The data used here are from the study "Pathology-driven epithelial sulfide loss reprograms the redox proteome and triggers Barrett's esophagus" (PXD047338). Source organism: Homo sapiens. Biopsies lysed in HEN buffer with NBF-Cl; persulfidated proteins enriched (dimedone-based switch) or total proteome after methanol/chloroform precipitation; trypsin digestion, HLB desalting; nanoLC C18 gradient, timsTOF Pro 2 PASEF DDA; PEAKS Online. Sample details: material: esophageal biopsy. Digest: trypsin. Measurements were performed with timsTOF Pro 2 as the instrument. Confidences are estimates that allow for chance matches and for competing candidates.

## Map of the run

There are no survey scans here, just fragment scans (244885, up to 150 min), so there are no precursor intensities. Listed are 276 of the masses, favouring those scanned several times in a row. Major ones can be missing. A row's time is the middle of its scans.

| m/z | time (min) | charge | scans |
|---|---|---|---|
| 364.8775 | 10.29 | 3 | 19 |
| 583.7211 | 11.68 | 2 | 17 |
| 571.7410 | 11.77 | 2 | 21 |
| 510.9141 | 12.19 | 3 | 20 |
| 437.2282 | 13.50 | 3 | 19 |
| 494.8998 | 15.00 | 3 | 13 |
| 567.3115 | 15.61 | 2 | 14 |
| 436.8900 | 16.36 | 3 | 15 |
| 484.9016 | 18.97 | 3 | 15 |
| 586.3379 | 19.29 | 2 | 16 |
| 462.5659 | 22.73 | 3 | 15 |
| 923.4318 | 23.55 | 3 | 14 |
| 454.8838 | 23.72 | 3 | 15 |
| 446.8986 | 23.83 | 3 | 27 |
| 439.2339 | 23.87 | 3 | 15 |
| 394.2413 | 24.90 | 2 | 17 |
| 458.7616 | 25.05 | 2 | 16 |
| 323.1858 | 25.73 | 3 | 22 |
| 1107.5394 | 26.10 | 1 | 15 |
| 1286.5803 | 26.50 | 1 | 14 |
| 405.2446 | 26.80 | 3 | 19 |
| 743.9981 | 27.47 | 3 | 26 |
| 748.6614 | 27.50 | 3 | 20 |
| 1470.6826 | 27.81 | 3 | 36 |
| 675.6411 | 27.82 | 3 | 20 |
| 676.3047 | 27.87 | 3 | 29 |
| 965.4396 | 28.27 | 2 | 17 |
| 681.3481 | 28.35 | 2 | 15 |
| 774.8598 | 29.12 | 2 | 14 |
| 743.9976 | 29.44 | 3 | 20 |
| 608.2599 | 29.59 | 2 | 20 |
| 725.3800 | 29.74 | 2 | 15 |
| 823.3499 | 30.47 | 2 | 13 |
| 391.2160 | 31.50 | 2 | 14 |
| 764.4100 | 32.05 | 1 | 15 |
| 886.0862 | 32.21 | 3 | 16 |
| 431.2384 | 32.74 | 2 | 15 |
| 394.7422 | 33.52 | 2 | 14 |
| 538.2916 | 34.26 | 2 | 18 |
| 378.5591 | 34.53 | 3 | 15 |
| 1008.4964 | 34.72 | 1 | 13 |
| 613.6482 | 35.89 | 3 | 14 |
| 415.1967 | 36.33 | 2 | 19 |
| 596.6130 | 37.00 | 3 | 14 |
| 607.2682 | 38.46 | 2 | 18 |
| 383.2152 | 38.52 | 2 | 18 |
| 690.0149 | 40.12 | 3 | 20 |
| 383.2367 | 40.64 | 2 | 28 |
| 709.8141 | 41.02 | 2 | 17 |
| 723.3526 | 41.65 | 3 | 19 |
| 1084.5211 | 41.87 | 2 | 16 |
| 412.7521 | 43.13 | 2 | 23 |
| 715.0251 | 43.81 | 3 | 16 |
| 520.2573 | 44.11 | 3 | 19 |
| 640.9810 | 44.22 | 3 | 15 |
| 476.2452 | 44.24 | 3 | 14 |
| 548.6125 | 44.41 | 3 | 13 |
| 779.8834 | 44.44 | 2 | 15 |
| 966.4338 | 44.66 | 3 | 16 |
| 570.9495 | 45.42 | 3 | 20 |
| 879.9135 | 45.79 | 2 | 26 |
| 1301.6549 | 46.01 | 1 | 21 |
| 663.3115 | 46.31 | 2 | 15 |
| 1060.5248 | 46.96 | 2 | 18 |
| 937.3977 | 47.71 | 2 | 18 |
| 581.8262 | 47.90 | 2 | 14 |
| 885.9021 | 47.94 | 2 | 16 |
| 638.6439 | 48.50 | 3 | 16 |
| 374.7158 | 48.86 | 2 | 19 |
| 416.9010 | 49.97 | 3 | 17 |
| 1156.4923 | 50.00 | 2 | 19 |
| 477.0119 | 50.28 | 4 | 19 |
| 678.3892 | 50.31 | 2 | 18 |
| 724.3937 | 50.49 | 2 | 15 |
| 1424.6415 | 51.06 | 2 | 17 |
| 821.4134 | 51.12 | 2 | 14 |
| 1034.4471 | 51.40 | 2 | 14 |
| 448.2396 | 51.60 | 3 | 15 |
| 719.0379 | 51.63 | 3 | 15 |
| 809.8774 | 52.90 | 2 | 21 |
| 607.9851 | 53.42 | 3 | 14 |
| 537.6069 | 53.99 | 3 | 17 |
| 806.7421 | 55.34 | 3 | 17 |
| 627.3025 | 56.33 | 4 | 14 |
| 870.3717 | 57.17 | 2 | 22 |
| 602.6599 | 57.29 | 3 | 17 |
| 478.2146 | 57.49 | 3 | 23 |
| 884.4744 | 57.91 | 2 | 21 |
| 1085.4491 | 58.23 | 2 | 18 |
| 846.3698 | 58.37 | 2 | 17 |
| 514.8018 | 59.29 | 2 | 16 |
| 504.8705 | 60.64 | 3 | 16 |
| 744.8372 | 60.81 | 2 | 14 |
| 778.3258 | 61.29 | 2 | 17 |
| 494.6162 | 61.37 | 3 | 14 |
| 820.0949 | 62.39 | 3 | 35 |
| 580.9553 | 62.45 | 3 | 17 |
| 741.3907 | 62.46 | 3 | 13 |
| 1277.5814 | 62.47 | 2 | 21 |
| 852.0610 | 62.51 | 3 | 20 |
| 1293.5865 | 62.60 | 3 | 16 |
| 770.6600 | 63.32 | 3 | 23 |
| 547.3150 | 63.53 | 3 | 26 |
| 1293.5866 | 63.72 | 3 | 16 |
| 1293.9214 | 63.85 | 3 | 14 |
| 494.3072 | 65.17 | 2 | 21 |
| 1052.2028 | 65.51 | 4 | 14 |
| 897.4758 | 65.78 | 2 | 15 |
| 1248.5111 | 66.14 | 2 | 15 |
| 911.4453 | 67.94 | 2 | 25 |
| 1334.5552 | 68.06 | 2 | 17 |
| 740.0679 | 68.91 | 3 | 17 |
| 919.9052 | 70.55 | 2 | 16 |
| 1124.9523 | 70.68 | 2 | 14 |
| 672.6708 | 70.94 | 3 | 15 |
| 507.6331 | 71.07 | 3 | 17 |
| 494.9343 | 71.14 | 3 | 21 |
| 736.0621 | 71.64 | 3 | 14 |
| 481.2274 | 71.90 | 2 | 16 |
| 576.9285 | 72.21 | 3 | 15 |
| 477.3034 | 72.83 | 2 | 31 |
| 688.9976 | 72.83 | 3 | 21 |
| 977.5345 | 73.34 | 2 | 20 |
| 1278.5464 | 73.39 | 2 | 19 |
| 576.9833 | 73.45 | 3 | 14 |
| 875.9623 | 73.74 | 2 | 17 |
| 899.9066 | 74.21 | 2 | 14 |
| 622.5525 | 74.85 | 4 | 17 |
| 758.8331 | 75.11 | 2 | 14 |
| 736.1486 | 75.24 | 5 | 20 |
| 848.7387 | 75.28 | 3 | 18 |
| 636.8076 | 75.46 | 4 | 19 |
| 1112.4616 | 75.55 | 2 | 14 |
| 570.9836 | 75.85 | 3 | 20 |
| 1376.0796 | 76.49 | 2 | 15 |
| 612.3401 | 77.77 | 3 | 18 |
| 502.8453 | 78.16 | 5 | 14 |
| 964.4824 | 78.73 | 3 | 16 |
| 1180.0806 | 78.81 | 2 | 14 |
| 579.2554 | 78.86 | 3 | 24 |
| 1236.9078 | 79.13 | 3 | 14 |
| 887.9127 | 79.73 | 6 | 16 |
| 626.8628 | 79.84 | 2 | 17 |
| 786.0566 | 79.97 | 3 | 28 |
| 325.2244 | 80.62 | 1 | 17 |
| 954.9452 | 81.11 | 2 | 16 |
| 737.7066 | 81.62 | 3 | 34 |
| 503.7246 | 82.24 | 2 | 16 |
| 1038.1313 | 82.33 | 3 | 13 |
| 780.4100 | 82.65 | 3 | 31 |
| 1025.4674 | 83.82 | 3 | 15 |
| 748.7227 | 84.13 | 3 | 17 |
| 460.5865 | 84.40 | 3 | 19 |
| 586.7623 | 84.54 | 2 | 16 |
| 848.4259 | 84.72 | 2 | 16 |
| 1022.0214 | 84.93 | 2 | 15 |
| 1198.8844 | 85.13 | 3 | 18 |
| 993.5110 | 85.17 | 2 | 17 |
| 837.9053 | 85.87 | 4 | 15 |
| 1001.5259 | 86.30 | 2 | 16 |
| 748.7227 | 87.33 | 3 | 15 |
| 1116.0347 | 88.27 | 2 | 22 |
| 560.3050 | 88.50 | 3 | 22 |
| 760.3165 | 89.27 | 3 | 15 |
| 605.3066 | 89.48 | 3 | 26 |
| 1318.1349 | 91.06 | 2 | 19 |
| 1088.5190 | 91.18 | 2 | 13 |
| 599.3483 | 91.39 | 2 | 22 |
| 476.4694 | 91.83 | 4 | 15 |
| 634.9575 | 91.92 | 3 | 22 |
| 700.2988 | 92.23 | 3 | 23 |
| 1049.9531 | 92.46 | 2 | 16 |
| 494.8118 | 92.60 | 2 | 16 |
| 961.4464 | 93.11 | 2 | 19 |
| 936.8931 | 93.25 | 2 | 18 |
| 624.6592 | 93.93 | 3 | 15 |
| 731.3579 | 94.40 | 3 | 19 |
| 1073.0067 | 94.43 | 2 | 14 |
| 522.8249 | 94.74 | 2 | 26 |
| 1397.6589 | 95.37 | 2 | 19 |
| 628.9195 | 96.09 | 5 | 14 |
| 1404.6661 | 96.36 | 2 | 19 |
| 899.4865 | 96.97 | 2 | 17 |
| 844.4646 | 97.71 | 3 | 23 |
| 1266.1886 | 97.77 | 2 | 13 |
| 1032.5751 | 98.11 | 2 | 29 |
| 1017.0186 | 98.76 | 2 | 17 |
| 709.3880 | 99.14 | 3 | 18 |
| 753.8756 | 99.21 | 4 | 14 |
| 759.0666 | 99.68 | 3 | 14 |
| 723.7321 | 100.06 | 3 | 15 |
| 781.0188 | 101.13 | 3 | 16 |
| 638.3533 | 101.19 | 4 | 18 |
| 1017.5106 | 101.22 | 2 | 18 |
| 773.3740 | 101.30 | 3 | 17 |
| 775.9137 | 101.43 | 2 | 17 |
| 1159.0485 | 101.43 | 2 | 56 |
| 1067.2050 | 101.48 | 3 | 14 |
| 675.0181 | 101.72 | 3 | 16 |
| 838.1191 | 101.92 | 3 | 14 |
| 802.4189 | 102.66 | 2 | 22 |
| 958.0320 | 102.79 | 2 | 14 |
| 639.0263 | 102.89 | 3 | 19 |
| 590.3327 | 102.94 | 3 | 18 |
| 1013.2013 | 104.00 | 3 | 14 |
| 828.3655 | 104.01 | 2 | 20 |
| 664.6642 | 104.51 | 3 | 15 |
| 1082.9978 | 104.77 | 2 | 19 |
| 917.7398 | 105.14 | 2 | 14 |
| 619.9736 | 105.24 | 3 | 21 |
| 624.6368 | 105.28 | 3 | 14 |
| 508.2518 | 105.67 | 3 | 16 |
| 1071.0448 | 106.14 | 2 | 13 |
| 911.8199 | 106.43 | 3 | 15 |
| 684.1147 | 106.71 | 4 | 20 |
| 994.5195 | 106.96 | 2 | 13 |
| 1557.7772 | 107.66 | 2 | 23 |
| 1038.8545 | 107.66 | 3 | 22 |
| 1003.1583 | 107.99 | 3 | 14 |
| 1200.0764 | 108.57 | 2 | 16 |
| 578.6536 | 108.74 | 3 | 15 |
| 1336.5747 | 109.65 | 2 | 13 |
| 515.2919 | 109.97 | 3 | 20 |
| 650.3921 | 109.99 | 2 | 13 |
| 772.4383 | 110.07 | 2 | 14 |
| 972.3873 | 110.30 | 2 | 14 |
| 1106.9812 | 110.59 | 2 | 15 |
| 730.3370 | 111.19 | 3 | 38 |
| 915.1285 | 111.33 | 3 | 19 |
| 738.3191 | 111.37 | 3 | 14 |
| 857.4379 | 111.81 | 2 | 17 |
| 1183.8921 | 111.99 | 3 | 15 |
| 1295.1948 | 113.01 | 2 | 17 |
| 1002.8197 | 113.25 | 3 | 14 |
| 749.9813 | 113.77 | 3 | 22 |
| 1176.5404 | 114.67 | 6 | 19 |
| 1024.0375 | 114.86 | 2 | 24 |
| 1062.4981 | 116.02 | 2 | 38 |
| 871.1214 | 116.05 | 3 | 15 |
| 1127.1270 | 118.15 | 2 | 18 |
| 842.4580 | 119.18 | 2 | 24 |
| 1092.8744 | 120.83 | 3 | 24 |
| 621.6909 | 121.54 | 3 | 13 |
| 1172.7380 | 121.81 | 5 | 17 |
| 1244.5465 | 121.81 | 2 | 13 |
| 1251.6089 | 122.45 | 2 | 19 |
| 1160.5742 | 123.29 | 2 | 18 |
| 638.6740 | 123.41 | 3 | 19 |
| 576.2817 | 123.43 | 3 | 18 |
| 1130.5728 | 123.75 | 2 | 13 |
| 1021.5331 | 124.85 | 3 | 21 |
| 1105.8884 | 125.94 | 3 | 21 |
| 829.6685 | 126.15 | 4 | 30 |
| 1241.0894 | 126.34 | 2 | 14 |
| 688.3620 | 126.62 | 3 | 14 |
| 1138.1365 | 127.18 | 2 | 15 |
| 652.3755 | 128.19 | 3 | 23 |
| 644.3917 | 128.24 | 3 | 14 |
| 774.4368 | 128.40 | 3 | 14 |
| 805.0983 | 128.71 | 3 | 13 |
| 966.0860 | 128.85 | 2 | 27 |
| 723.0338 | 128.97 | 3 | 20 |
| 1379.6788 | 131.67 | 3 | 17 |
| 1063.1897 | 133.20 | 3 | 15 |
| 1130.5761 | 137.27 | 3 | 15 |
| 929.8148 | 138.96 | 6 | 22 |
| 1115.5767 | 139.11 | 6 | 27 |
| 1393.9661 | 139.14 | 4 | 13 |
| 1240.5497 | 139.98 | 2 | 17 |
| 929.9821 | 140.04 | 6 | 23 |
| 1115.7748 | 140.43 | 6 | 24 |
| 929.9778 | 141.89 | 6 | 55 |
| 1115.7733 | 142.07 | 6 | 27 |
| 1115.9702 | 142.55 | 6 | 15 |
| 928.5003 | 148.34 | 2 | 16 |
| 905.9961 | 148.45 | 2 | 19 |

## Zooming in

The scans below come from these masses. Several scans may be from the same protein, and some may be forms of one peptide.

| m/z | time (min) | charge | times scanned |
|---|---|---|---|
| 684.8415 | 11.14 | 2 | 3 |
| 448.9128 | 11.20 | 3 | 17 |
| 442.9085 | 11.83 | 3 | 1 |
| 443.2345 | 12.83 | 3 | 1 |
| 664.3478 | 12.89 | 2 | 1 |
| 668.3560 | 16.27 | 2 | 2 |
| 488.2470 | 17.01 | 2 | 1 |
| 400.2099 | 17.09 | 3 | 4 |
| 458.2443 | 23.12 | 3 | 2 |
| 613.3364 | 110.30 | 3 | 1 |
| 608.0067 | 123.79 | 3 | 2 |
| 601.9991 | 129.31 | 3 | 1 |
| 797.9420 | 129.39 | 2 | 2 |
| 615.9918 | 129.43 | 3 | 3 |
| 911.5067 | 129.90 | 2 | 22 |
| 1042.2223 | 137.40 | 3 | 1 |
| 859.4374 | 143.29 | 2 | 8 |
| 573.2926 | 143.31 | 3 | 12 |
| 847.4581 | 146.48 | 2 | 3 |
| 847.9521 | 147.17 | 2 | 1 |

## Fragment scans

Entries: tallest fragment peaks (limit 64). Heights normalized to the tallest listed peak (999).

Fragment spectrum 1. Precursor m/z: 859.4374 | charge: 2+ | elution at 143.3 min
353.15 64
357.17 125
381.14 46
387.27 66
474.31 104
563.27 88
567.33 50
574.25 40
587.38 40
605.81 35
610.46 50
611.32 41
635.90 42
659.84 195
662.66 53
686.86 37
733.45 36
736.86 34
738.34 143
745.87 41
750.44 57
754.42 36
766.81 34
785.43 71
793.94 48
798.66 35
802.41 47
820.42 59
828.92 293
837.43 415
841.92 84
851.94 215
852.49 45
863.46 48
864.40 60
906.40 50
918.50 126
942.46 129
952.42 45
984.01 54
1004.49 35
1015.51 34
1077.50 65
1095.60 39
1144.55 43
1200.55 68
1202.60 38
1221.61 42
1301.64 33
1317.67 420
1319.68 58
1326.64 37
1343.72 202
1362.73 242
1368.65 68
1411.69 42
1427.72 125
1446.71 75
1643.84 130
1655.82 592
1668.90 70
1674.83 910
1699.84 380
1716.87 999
Matched peaks: {"353.15": "a3+", "381.14": "b3+", "387.27": "y3+", "474.31": "y4+", "574.25": "b5-NH3+", "587.38": "y5+", "736.86": "y12-H2O++", "738.34": "b6+", "745.87": "y12++", "750.44": "y6+", "802.41": "y13++"}
Sequence: NLEPLFETYLSVLR + an aluminium ion in place of three protons (+23.958 Da) (site open)
Assignment confidence: low, 40%
Runners-up: none of these, low, 60%
Protein: Keratin, type II cytoskeletal 4 (KRT4, P19013) (or a close relative), a common contaminant, if the peptide is right

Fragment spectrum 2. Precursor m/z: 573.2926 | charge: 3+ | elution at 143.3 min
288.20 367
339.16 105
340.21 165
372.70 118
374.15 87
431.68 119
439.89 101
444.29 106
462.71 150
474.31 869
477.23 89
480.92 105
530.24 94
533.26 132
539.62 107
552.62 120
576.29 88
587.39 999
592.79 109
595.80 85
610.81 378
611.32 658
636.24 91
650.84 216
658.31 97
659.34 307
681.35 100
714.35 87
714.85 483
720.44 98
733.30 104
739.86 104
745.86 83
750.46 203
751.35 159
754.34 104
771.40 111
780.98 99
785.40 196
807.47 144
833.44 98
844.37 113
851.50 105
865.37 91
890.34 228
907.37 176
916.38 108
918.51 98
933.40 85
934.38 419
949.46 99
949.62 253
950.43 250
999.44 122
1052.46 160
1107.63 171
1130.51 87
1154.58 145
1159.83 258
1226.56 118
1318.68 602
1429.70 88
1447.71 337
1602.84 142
Matched peaks: {"288.20": "y2+", "576.29": "y9++", "587.39": "y5+", "681.35": "y11++", "750.46": "y6+", "851.50": "y7+", "950.43": "b8-H2O+", "1226.56": "b10-H2O+"}
Sequence: NLEPLFETYLSVLR + an aluminium ion in place of three protons (+23.958 Da) (site open)
Assignment confidence: fairly high, 90%
Protein: Keratin, type II cytoskeletal 4 (KRT4, P19013) (or a close relative), a common contaminant

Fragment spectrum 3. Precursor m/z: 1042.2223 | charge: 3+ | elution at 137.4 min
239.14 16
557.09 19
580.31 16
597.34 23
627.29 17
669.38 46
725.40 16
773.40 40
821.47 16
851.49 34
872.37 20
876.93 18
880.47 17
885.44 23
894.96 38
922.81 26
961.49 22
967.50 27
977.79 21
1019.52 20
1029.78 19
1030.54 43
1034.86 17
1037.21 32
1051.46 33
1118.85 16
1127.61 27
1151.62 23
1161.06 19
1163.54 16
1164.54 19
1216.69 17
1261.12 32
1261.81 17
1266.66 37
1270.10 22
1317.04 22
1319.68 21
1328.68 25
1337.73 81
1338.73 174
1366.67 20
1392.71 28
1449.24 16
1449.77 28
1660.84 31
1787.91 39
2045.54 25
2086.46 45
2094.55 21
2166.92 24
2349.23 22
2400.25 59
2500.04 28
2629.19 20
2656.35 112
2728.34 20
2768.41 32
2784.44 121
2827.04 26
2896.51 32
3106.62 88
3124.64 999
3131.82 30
Matched peaks: {"580.31": "b5-NH3+", "597.34": "b5+", "669.38": "y11++", "725.40": "b6+", "773.40": "b14++", "851.49": "y7+", "885.44": "b16-H2O++", "1127.61": "y9+", "1261.12": "b22-NH3++", "1319.68": "y23-H2O++", "1328.68": "y23++", "1337.73": "y11+", "1392.71": "y24++", "1449.24": "y25++", "1449.77": "y12-NH3+", "1787.91": "b16+", "2400.25": "y21+", "2656.35": "y23+", "2784.44": "y24+", "3124.64": "parent+"}
Sequence: NLLQQQTTTTSSKNLEPLFETYLSVLR
Assignment confidence: fairly high, 90%
Protein: Keratin, type II cytoskeletal 4 (KRT4, P19013) (or a close relative), a common contaminant

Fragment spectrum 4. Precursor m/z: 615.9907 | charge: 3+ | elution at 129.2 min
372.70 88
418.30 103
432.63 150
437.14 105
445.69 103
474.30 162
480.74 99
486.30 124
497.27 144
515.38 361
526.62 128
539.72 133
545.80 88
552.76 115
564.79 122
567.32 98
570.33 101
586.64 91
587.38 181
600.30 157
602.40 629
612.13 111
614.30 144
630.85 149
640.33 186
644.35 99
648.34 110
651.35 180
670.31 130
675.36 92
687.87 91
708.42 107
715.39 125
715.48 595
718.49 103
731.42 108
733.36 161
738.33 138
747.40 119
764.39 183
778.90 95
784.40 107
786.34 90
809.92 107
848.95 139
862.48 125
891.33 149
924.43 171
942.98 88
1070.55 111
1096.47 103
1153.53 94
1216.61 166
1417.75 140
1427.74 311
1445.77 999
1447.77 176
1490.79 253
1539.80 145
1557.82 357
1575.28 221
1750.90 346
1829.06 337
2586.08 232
Matched peaks: {"497.27": "y12+++", "567.32": "b5+", "602.40": "y5+", "640.33": "y10++", "687.87": "y11-H2O++", "715.48": "y6+", "809.92": "y13++"}
Sequence: NLEPLFETYLSVLRK + an aluminium ion in place of three protons (+23.958 Da) (site open)
Assignment confidence: low, 40%
Runners-up: none of these, low, 60%
Protein: Keratin, type II cytoskeletal 4 (KRT4, P19013) (or a close relative), a common contaminant, if the peptide is right

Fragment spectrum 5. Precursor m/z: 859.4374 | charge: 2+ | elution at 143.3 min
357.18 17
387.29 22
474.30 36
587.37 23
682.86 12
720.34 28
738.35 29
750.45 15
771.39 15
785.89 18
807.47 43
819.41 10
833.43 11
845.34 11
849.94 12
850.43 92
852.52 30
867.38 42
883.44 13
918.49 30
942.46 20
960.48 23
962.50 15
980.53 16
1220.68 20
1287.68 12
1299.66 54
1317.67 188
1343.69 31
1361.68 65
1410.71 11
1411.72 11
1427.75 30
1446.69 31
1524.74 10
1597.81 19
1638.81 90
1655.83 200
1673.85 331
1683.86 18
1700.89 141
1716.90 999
Matched peaks: nothing assigned
Sequence: no peptide assigned

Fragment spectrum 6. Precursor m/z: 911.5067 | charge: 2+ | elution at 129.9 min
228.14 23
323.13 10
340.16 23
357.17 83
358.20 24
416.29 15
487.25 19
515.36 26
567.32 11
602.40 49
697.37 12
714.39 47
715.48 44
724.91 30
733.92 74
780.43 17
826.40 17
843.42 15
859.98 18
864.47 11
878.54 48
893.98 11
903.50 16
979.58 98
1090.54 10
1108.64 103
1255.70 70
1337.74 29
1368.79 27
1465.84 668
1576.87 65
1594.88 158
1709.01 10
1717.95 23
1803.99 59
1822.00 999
Matched peaks: {"228.14": "b2+", "357.17": "b3+", "416.29": "y3+", "487.25": "int EPLF", "515.36": "y4+", "567.32": "b5+", "602.40": "y5+", "714.39": "b6+", "715.48": "y6+", "724.91": "y12-NH3++", "826.40": "b7-NH3+", "843.42": "b7+", "878.54": "y7+", "979.58": "y8+", "1108.64": "y9+", "1255.70": "y10+", "1368.79": "y11+", "1465.84": "y12+", "1576.87": "y13-H2O+", "1594.88": "y13+", "1822.00": "parent+"}
Sequence: NLEPLFETYLSVLRK
Assignment confidence: high, 99%
Protein: Keratin, type II cytoskeletal 4 (KRT4, P19013) (or a close relative), a common contaminant

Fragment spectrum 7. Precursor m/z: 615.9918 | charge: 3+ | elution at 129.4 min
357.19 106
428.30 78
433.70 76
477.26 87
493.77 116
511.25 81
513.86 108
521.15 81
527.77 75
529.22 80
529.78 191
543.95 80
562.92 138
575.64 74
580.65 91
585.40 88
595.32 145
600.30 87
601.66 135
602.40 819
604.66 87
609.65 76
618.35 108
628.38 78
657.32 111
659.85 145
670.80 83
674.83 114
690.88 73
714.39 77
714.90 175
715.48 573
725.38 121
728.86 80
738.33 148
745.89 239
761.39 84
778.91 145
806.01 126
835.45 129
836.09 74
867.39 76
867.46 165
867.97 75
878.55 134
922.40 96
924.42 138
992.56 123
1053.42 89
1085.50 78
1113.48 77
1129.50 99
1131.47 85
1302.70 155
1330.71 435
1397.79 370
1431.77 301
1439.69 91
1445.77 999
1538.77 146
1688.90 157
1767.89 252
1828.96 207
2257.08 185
Matched peaks: {"602.40": "y5+", "715.48": "y6+", "738.33": "b6+", "867.39": "b7+", "878.55": "y7+", "1113.48": "b9-H2O+", "1131.47": "b9+"}
Sequence: NLEPLFETYLSVLRK + an aluminium ion in place of three protons (+23.958 Da) (site open)
Assignment confidence: low, 40%
Runners-up: none of these, low, 60%
Protein: Keratin, type II cytoskeletal 4 (KRT4, P19013) (or a close relative), a common contaminant, if the peptide is right

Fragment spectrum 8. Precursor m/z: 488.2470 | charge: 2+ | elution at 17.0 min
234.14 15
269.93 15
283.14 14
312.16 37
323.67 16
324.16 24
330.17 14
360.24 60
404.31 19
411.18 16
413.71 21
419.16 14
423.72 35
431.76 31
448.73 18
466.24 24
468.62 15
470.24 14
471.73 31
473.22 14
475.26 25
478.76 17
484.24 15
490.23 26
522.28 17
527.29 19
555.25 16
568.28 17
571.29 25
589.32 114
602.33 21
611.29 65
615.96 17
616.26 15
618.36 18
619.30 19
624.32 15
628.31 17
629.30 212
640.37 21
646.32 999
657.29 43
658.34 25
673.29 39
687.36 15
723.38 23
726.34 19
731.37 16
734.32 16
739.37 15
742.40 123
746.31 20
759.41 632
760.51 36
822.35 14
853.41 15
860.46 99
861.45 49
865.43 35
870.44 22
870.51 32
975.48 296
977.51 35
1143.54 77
Matched peaks: {"312.16": "b3-H2O+", "323.67": "y6++", "330.17": "b3+", "360.24": "y3+", "475.26": "y4+", "571.29": "y5-H2O+", "589.32": "y5+", "616.26": "b6+", "628.31": "y6-H2O+", "629.30": "y6-NH3+", "646.32": "y6+", "726.34": "b7-H2O+", "742.40": "y7-NH3+", "759.41": "y7+", "860.46": "y8+", "975.48": "parent+"}
Sequence: DTLGNDKGR
Assignment confidence: high, 99%
Protein: Keratin, type II cytoskeletal 4 (KRT4, P19013) (or a close relative), a common contaminant

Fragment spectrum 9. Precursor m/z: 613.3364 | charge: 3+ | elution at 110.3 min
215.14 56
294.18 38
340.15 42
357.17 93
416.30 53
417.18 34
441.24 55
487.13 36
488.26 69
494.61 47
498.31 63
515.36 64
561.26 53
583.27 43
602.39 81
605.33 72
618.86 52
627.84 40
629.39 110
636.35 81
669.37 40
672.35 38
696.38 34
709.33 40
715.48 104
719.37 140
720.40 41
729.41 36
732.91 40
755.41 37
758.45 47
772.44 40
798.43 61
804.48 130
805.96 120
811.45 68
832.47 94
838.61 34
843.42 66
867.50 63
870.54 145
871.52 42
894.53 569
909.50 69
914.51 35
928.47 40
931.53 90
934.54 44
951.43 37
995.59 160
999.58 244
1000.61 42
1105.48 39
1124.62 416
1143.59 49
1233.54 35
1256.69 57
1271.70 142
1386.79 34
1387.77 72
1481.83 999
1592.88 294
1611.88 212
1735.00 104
Matched peaks: nothing assigned
Sequence: unassigned

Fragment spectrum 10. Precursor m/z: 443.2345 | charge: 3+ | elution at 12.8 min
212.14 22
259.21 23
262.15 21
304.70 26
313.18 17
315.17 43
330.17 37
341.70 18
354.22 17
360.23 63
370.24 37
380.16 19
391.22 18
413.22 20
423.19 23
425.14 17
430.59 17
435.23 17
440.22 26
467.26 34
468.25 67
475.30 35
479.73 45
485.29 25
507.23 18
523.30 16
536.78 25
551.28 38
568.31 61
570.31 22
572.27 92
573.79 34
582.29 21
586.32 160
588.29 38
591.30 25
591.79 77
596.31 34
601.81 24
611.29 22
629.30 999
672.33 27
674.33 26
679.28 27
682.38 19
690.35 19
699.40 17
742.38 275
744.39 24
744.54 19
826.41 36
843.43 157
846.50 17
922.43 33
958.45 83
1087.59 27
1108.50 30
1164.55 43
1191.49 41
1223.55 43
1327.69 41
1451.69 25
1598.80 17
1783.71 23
Matched peaks: {"330.17": "int LDT", "341.70": "b6-NH3++", "360.23": "y3+", "370.24": "b3+", "467.26": "b4-H2O+", "468.25": "b4-NH3+", "479.73": "y9++", "568.31": "b5-H2O+", "572.27": "y5+", "586.32": "b5+", "591.30": "y11-H2O++", "591.79": "y11-NH3++", "611.29": "y6-H2O+", "629.30": "y6+", "682.38": "b6-NH3+", "699.40": "b6+", "742.38": "y7+", "826.41": "y8-NH3+", "843.43": "y8+", "958.45": "y9+", "1327.69": "parent+"}
Sequence: KQLDTLGN(-nh3)DKGR
Assignment confidence: medium, 70%
Runners-up: none of these, very low, 30%
Protein: Keratin, type II cytoskeletal 4 (KRT4, P19013) (or a close relative), a common contaminant, if the peptide is right

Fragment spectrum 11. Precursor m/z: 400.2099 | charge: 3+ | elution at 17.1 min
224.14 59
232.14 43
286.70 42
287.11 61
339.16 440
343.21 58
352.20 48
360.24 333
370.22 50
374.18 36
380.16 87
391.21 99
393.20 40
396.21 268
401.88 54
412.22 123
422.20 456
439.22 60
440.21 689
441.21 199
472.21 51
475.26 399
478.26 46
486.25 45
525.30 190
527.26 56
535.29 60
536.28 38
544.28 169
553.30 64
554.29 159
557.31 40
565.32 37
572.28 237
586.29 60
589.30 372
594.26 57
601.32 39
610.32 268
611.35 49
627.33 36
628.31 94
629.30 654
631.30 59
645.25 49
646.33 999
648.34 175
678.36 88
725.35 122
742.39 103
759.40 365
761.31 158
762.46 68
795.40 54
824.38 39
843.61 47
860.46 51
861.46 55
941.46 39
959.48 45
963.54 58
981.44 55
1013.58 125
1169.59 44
Against scan 8, this peptide measures about 223.13 Da heavier. The peaks in common include scan 8's y3+, y4+, y5+, y6+, y7+ and y8+. Moved by the same mass: scan 8's b3+ to 553.30 (b5+ here).
Matched peaks: {"224.14": "b2-H2O+", "232.14": "y2+", "343.21": "y3-NH3+", "360.24": "y3+", "412.22": "a4+", "422.20": "b4-H2O+", "440.21": "b4+", "475.26": "y4+", "535.29": "b5-H2O+", "536.28": "b5-NH3+", "553.30": "b5+", "572.28": "y5-NH3+", "589.30": "y5+", "610.32": "b6+", "628.31": "y6-H2O+", "629.30": "y6-NH3+", "646.33": "y6+", "742.39": "y7-NH3+", "759.40": "y7+", "860.46": "y8+"}
Sequence: QLD(-h2o)TLGNDKGR
Assignment confidence: medium, 80%
Runners-up: QLDT(-h2o)LGNDKGR, very low, 10%; none of these, very low, 10%
Protein: Keratin, type II cytoskeletal 4 (KRT4, P19013) (or a close relative), a common contaminant

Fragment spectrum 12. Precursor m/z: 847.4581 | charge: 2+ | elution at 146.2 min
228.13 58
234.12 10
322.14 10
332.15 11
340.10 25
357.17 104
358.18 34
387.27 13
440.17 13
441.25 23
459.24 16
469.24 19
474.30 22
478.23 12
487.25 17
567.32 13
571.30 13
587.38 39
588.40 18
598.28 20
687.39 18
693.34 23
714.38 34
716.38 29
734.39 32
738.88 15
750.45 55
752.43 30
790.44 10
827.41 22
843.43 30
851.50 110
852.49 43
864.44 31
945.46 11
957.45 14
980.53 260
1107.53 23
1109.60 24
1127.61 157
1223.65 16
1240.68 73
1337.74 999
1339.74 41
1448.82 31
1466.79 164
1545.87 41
Against scan 2, this peptide measures about 23.95 Da lighter. Recurring here: scan 2's y5+, y6+ and y7+.
Matched peaks: {"357.17": "b3+", "387.27": "y3+", "474.30": "y4+", "567.32": "b5+", "587.38": "y5+", "714.38": "b6+", "750.45": "y6+", "790.44": "y13++", "843.43": "b7+", "851.50": "y7+", "980.53": "y8+", "1107.53": "b9+", "1109.60": "y9-H2O+", "1127.61": "y9+", "1223.65": "y10-NH3+", "1240.68": "y10+", "1337.74": "y11+", "1466.79": "y12+"}
Sequence: NLEPLFETYLSVLR
Assignment confidence: high, 99%
Protein: Keratin, type II cytoskeletal 4 (KRT4, P19013) (or a close relative), a common contaminant

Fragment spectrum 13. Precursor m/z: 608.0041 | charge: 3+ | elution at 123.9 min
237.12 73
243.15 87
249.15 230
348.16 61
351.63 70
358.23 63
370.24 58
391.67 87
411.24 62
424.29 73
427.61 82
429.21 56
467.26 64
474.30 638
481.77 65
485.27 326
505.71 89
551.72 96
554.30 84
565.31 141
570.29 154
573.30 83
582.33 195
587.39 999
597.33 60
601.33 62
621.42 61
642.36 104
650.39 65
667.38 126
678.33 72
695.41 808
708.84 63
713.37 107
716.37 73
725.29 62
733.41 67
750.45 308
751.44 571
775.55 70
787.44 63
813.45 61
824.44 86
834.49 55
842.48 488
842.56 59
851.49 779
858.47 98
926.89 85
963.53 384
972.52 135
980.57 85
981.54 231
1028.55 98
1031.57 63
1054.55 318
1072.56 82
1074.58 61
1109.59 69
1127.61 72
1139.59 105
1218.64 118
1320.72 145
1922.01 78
Against scan 12, this peptide measures about 128.09 Da heavier. Shared peaks include that scan's y4+, y5+, y6+, y7+ and y9+. Moved by the same mass: that scan's b3+ to 485.27 (b4+ here), b5+ to 695.41 (b6+ here), b6+ to 842.48 (b7+ here).
Matched peaks: {"243.15": "b2+", "370.24": "y3-NH3+", "467.26": "b4-H2O+", "474.30": "y4+", "481.77": "y8-H2O++", "485.27": "b4+", "565.31": "y14+++", "582.33": "b5+", "587.39": "y5+", "695.41": "b6+", "733.41": "y6-NH3+", "750.45": "y6+", "824.44": "b14++", "842.48": "b7+", "851.49": "y7+", "1054.55": "b9-H2O+", "1072.56": "b9+", "1109.59": "y9-H2O+", "1127.61": "y9+", "1320.72": "y11-NH3+"}
Sequence: KNLEPLFETYLSVLR
Assignment confidence: high, 99%
Protein: Keratin, type II cytoskeletal 4 (KRT4, P19013) (or a close relative), a common contaminant

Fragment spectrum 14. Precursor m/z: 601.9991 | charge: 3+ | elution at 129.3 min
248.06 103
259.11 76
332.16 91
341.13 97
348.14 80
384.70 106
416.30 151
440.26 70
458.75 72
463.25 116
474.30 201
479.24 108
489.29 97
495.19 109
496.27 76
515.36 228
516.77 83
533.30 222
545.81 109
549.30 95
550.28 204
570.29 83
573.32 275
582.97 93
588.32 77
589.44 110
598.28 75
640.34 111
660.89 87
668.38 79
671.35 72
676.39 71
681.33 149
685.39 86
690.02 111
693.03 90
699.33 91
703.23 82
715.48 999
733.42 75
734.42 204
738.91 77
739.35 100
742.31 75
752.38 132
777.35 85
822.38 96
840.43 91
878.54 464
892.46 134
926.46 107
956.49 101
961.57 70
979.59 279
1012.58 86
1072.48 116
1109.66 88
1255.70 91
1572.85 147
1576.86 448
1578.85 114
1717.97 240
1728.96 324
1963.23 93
Compared with scan 6, the neutral mass is about 18.02 Da lighter. Shared peaks include that scan's y3+, y4+, y6+, y7+, y8+ and y10+. Shifted by that mass: that scan's b5+ to 549.30, y13+ to 1576.86.
Matched peaks: {"416.30": "y3+", "463.25": "int YLSV", "515.36": "y4+", "545.81": "y9-H2O++", "549.30": "b5+", "715.48": "y6+", "733.42": "y12++", "878.54": "y7+", "926.46": "b8+", "961.57": "y8-H2O+", "979.59": "y8+", "1072.48": "b9-NH3+", "1255.70": "y10+", "1576.86": "y13+"}
Sequence: NLE(-h2o)PLFETYLSVLRK
Assignment confidence: medium, 80%
Runners-up: none of these, very low, 20%
Protein: Keratin, type II cytoskeletal 4 (KRT4, P19013) (or a close relative), a common contaminant, if the peptide is right

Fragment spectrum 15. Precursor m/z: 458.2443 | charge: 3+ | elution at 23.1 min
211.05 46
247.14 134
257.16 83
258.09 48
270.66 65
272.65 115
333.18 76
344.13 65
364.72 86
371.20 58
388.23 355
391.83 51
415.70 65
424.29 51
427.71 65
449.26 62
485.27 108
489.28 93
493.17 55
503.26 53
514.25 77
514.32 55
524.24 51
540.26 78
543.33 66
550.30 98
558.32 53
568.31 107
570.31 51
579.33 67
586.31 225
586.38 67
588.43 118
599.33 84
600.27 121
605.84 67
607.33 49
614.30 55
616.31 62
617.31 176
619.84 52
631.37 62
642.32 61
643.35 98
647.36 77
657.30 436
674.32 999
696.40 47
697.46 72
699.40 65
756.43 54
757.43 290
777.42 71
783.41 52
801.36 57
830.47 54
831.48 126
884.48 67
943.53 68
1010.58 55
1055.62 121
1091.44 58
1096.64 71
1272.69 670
Matched peaks: {"257.16": "b2+", "371.20": "y3-NH3+", "388.23": "y3+", "485.27": "b4+", "503.26": "y4+", "568.31": "b5-H2O+", "586.31": "b5+", "600.27": "y5-NH3+", "614.30": "y11-NH3++", "617.31": "y5+", "657.30": "y6-NH3+", "674.32": "y6+", "699.40": "b6+", "756.43": "b7+"}
Sequence: KQLDTLGNDK(fo)GR
Assignment confidence: fairly high, 90%
Protein: Keratin, type II cytoskeletal 4 (KRT4, P19013) (or a close relative), a common contaminant

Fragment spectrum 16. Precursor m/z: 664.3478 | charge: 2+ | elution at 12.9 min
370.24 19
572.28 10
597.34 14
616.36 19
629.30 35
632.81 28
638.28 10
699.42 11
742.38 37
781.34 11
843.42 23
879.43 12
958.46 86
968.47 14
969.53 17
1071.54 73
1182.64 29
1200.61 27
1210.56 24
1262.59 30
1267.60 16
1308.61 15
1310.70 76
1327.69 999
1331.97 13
Matched peaks: {"370.24": "b3+", "572.28": "y5+", "629.30": "y6+", "742.38": "y7+", "843.42": "y8+", "958.46": "y9+", "968.47": "b9+", "1071.54": "y10+"}
Sequence: KQLDTLGN(-nh3)DKGR
Assignment confidence: medium, 70%
Runners-up: none of these, very low, 30%
Protein: Keratin, type II cytoskeletal 4 (KRT4, P19013) (or a close relative), a common contaminant, if the peptide is right

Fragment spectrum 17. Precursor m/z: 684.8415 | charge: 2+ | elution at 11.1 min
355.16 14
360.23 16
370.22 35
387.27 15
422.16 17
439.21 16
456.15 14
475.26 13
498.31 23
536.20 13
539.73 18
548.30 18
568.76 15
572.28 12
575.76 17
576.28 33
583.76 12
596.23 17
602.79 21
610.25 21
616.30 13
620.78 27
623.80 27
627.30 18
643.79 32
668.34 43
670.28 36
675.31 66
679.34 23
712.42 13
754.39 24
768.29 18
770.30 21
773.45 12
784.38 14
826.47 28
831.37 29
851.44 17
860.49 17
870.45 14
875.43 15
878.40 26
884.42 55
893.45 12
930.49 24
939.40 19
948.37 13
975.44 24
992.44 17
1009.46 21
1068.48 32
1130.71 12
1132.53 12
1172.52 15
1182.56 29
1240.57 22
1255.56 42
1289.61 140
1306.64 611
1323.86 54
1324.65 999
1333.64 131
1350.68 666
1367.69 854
Matched peaks: nothing assigned
Sequence: unidentified

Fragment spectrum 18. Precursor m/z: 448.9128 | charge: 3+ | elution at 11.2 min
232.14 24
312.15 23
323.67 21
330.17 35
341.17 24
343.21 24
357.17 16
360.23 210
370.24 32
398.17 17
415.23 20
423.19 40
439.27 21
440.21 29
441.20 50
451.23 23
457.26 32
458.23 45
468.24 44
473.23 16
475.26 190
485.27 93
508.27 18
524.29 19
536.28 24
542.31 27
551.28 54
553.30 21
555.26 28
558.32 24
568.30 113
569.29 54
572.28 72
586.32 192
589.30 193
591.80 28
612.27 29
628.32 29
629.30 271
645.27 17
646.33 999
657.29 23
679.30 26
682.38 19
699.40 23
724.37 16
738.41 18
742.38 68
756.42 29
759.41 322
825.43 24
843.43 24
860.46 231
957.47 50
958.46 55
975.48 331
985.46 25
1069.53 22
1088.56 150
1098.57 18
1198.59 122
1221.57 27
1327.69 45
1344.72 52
Against scan 15, this peptide measures about 27.99 Da lighter. Recurring here: that scan's b4+, b5+, b6+ and b7+. Shifted by that mass: that scan's y3+ to 360.23, y4+ to 475.26, y5+ to 589.30, y6+ to 646.33.
Matched peaks: {"232.14": "y2+", "312.15": "int LDT-H2O", "323.67": "y6++", "330.17": "int LDT", "343.21": "y3-NH3+", "357.17": "int QLD", "360.23": "y3+", "458.23": "y4-NH3+", "468.24": "b4-NH3+", "475.26": "y4+", "485.27": "b4+", "558.32": "a5+", "568.30": "b5-H2O+", "569.29": "b5-NH3+", "572.28": "y5-NH3+", "586.32": "b5+", "589.30": "y5+", "628.32": "y6-H2O+", "629.30": "y6-NH3+", "646.33": "y6+", "682.38": "b6-NH3+", "699.40": "b6+", "738.41": "b7-H2O+", "742.38": "y7-NH3+", "756.42": "b7+", "759.41": "y7+", "843.43": "y8-NH3+", "860.46": "y8+", "957.47": "y9-H2O+", "958.46": "y9-NH3+", "975.48": "y9+", "1088.56": "y10+", "1344.72": "parent+"}
Sequence: KQLDTLGNDKGR
Assignment confidence: high, 99%
Protein: Keratin, type II cytoskeletal 4 (KRT4, P19013) (or a close relative), a common contaminant

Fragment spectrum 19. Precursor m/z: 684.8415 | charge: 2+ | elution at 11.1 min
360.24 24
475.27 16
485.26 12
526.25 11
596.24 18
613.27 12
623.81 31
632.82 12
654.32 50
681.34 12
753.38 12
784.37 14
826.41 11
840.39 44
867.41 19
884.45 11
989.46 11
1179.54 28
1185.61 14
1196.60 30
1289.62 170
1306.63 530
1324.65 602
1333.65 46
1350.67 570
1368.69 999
Matched peaks: {"360.24": "y3+", "475.27": "y4+", "1368.69": "parent+"}
Sequence: KQLDTLGNDKGR + an aluminium ion in place of three protons (+23.958 Da) (site open)
Assignment confidence: very low, 25%
Runners-up: none of these, medium, 75%
Protein: Keratin, type II cytoskeletal 4 (KRT4, P19013) (or a close relative), a common contaminant, if the peptide is right

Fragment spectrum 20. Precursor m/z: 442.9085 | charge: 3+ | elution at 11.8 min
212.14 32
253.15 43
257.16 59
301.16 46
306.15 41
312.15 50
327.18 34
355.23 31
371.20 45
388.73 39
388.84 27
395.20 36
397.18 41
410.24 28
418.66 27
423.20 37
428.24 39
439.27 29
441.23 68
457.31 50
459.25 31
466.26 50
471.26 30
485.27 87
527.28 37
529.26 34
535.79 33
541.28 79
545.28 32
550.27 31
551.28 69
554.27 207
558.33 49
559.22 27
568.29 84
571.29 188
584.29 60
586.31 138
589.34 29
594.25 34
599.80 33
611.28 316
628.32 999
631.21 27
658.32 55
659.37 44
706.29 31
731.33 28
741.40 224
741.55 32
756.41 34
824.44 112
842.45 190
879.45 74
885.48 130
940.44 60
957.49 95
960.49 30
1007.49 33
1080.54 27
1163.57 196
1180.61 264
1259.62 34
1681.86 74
Against scan 18, the neutral mass is about 18.01 Da lighter. Shared peaks include that scan's b4+, b5+ and b7+. Shifted by that mass: scan 18's y5+ to 571.29, y6+ to 628.32, y7+ to 741.40, y8+ to 842.45, y9+ to 957.49.
Matched peaks: {"257.16": "b2+", "306.15": "y6-NH3++", "371.20": "y7++", "397.18": "int GND(-h2o)K", "485.27": "b4+", "527.28": "y10-NH3++", "554.27": "y5-NH3+", "558.33": "a5+", "568.29": "b11-NH3++", "571.29": "y5+", "586.31": "b5+", "599.80": "y11++", "611.28": "y6-NH3+", "628.32": "y6+", "741.40": "y7+", "756.41": "b7+", "824.44": "y8-H2O+", "842.45": "y8+", "940.44": "y9-NH3+", "957.49": "y9+", "1180.61": "y11-H2O+"}
Sequence: KQLDTLGND(-h2o)KGR
Assignment confidence: medium, 80%
Runners-up: none of these, very low, 20%
Protein: Keratin, type II cytoskeletal 4 (KRT4, P19013) (or a close relative), a common contaminant, if the peptide is right

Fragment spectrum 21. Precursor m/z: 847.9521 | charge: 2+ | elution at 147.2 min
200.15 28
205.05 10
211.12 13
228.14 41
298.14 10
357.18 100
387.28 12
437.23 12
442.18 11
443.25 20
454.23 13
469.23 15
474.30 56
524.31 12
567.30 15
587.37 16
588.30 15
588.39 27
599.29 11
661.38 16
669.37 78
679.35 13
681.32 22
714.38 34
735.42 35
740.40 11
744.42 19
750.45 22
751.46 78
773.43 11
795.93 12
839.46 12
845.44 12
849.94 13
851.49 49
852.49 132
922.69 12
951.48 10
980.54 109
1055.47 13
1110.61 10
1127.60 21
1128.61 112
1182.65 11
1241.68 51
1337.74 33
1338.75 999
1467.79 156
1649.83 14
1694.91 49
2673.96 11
Matched peaks: nothing assigned
Sequence: no peptide assigned

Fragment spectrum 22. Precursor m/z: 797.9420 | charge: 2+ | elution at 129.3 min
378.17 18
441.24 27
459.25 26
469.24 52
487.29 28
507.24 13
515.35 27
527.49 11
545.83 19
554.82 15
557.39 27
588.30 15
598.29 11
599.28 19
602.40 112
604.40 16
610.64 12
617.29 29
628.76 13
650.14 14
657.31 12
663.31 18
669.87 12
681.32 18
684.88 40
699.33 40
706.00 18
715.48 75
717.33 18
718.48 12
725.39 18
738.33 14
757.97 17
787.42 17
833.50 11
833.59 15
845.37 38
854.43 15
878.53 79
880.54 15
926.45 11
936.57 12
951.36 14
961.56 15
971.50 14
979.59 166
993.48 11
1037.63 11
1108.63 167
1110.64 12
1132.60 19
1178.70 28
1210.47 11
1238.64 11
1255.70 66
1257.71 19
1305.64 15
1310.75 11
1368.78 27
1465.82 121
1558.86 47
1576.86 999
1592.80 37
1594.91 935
Against scan 6, the neutral mass is about 227.13 Da lighter. Recurring here: scan 6's y5+, y6+, y7+, y8+, y9+, y10+, y11+ and y12+.
Matched peaks: {"469.24": "b4-H2O+", "545.83": "y9-H2O++", "554.82": "y9++", "588.30": "int PLFET", "598.29": "b5-H2O+", "602.40": "y5+", "699.33": "b6-H2O+", "715.48": "y6+", "717.33": "b6+", "878.53": "y7+", "979.59": "y8+", "993.48": "b8+", "1108.63": "y9+", "1255.70": "y10+", "1368.78": "y11+", "1465.82": "y12+"}
Sequence: EPLFETYLSVLRK
Assignment confidence: high, 99%
Protein: Keratin, type II cytoskeletal 4 (KRT4, P19013) (or a close relative), a common contaminant

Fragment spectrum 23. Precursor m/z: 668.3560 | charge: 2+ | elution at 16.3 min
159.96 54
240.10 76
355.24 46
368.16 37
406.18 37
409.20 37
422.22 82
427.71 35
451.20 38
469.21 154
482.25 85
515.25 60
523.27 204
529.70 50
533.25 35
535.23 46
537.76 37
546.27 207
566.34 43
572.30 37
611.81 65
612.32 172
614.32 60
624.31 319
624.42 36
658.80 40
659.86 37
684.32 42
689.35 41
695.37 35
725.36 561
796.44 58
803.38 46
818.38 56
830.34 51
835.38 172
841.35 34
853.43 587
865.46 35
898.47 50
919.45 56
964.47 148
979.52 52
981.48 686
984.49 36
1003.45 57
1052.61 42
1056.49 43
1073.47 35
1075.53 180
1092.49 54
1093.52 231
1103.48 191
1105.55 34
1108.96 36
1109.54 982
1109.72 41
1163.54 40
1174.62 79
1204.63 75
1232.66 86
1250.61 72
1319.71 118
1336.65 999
Matched peaks: {"355.24": "b3+", "422.22": "y4+", "523.27": "y5+", "546.27": "y10-H2O++", "611.81": "y11++", "624.31": "y6+", "659.86": "parent-NH3++", "695.37": "b6-NH3+", "725.36": "y7+", "853.43": "y8+", "964.47": "y9-NH3+", "981.48": "y9+", "1092.49": "y10-NH3+", "1109.54": "y10+", "1204.63": "y11-H2O+"}
Sequence: LLQQQTTTTSSK
Assignment confidence: high, 99%
Protein: Keratin, type II cytoskeletal 4 (KRT4, P19013) (or a close relative), a common contaminant

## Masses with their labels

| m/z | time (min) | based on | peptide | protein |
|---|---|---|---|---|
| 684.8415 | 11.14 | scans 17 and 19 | KQLDTLGNDKGR with an aluminium ion in place of three protons (+23.958 Da); the site is not settled (only a guess) | KRT4 (or a close relative), a contaminant, if the peptide is right |
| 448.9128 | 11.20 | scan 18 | KQLDTLGNDKGR | KRT4 (or a close relative), a contaminant |
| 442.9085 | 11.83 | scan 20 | KQLDTLGND(-h2o)KGR (uncertain) | KRT4 (or a close relative), a contaminant, if the peptide is right |
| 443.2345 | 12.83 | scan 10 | KQLDTLGN(-nh3)DKGR (uncertain) | KRT4 (or a close relative), a contaminant, if the peptide is right |
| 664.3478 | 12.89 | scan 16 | KQLDTLGN(-nh3)DKGR (uncertain) | KRT4 (or a close relative), a contaminant, if the peptide is right |
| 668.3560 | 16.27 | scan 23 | LLQQQTTTTSSK | KRT4 (or a close relative), a contaminant |
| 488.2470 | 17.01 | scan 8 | DTLGNDKGR | KRT4 (or a close relative), a contaminant |
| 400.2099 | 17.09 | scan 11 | QLD(-h2o)TLGNDKGR (site uncertain) | KRT4 (or a close relative), a contaminant |
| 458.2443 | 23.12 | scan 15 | KQLDTLGNDK(fo)GR | KRT4 (or a close relative), a contaminant |
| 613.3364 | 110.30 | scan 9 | not assigned | - |
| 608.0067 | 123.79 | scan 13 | KNLEPLFETYLSVLR | KRT4 (or a close relative), a contaminant |
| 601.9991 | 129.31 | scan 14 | NLE(-h2o)PLFETYLSVLRK (uncertain) | KRT4 (or a close relative), a contaminant, if the peptide is right |
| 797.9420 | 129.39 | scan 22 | EPLFETYLSVLRK | KRT4 (or a close relative), a contaminant |
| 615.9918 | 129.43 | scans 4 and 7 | NLEPLFETYLSVLRK plus an aluminium ion in place of three protons (+23.958 Da), site not determined (only a guess) | KRT4 (or a close relative), a contaminant, if the peptide is right |
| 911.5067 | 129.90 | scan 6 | NLEPLFETYLSVLRK | KRT4 (or a close relative), a contaminant |
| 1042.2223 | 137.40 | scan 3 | NLLQQQTTTTSSKNLEPLFETYLSVLR | KRT4 (or a close relative), a contaminant |
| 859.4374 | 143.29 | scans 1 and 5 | NLEPLFETYLSVLR with an aluminium ion in place of three protons (+23.958 Da); the site is not settled (only a guess) | KRT4 (or a close relative), a contaminant, if the peptide is right |
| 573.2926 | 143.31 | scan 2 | NLEPLFETYLSVLR + an aluminium ion in place of three protons (+23.958 Da) (site open) | KRT4 (or a close relative), a contaminant |
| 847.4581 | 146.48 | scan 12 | NLEPLFETYLSVLR | KRT4 (or a close relative), a contaminant |
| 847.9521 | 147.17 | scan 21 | not assigned | - |

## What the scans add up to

- Scans 2, 3, 6, 8, 11, 12, 13, 15, 18, 22 and 23: 9 peptides of Keratin, type II cytoskeletal 4 (KRT4, P19013), a common contaminant. These scans cover residues 170-208 of its 520 residues. Scans 1, 4, 7, 10, 14, 16, 19 and 20 may belong here too.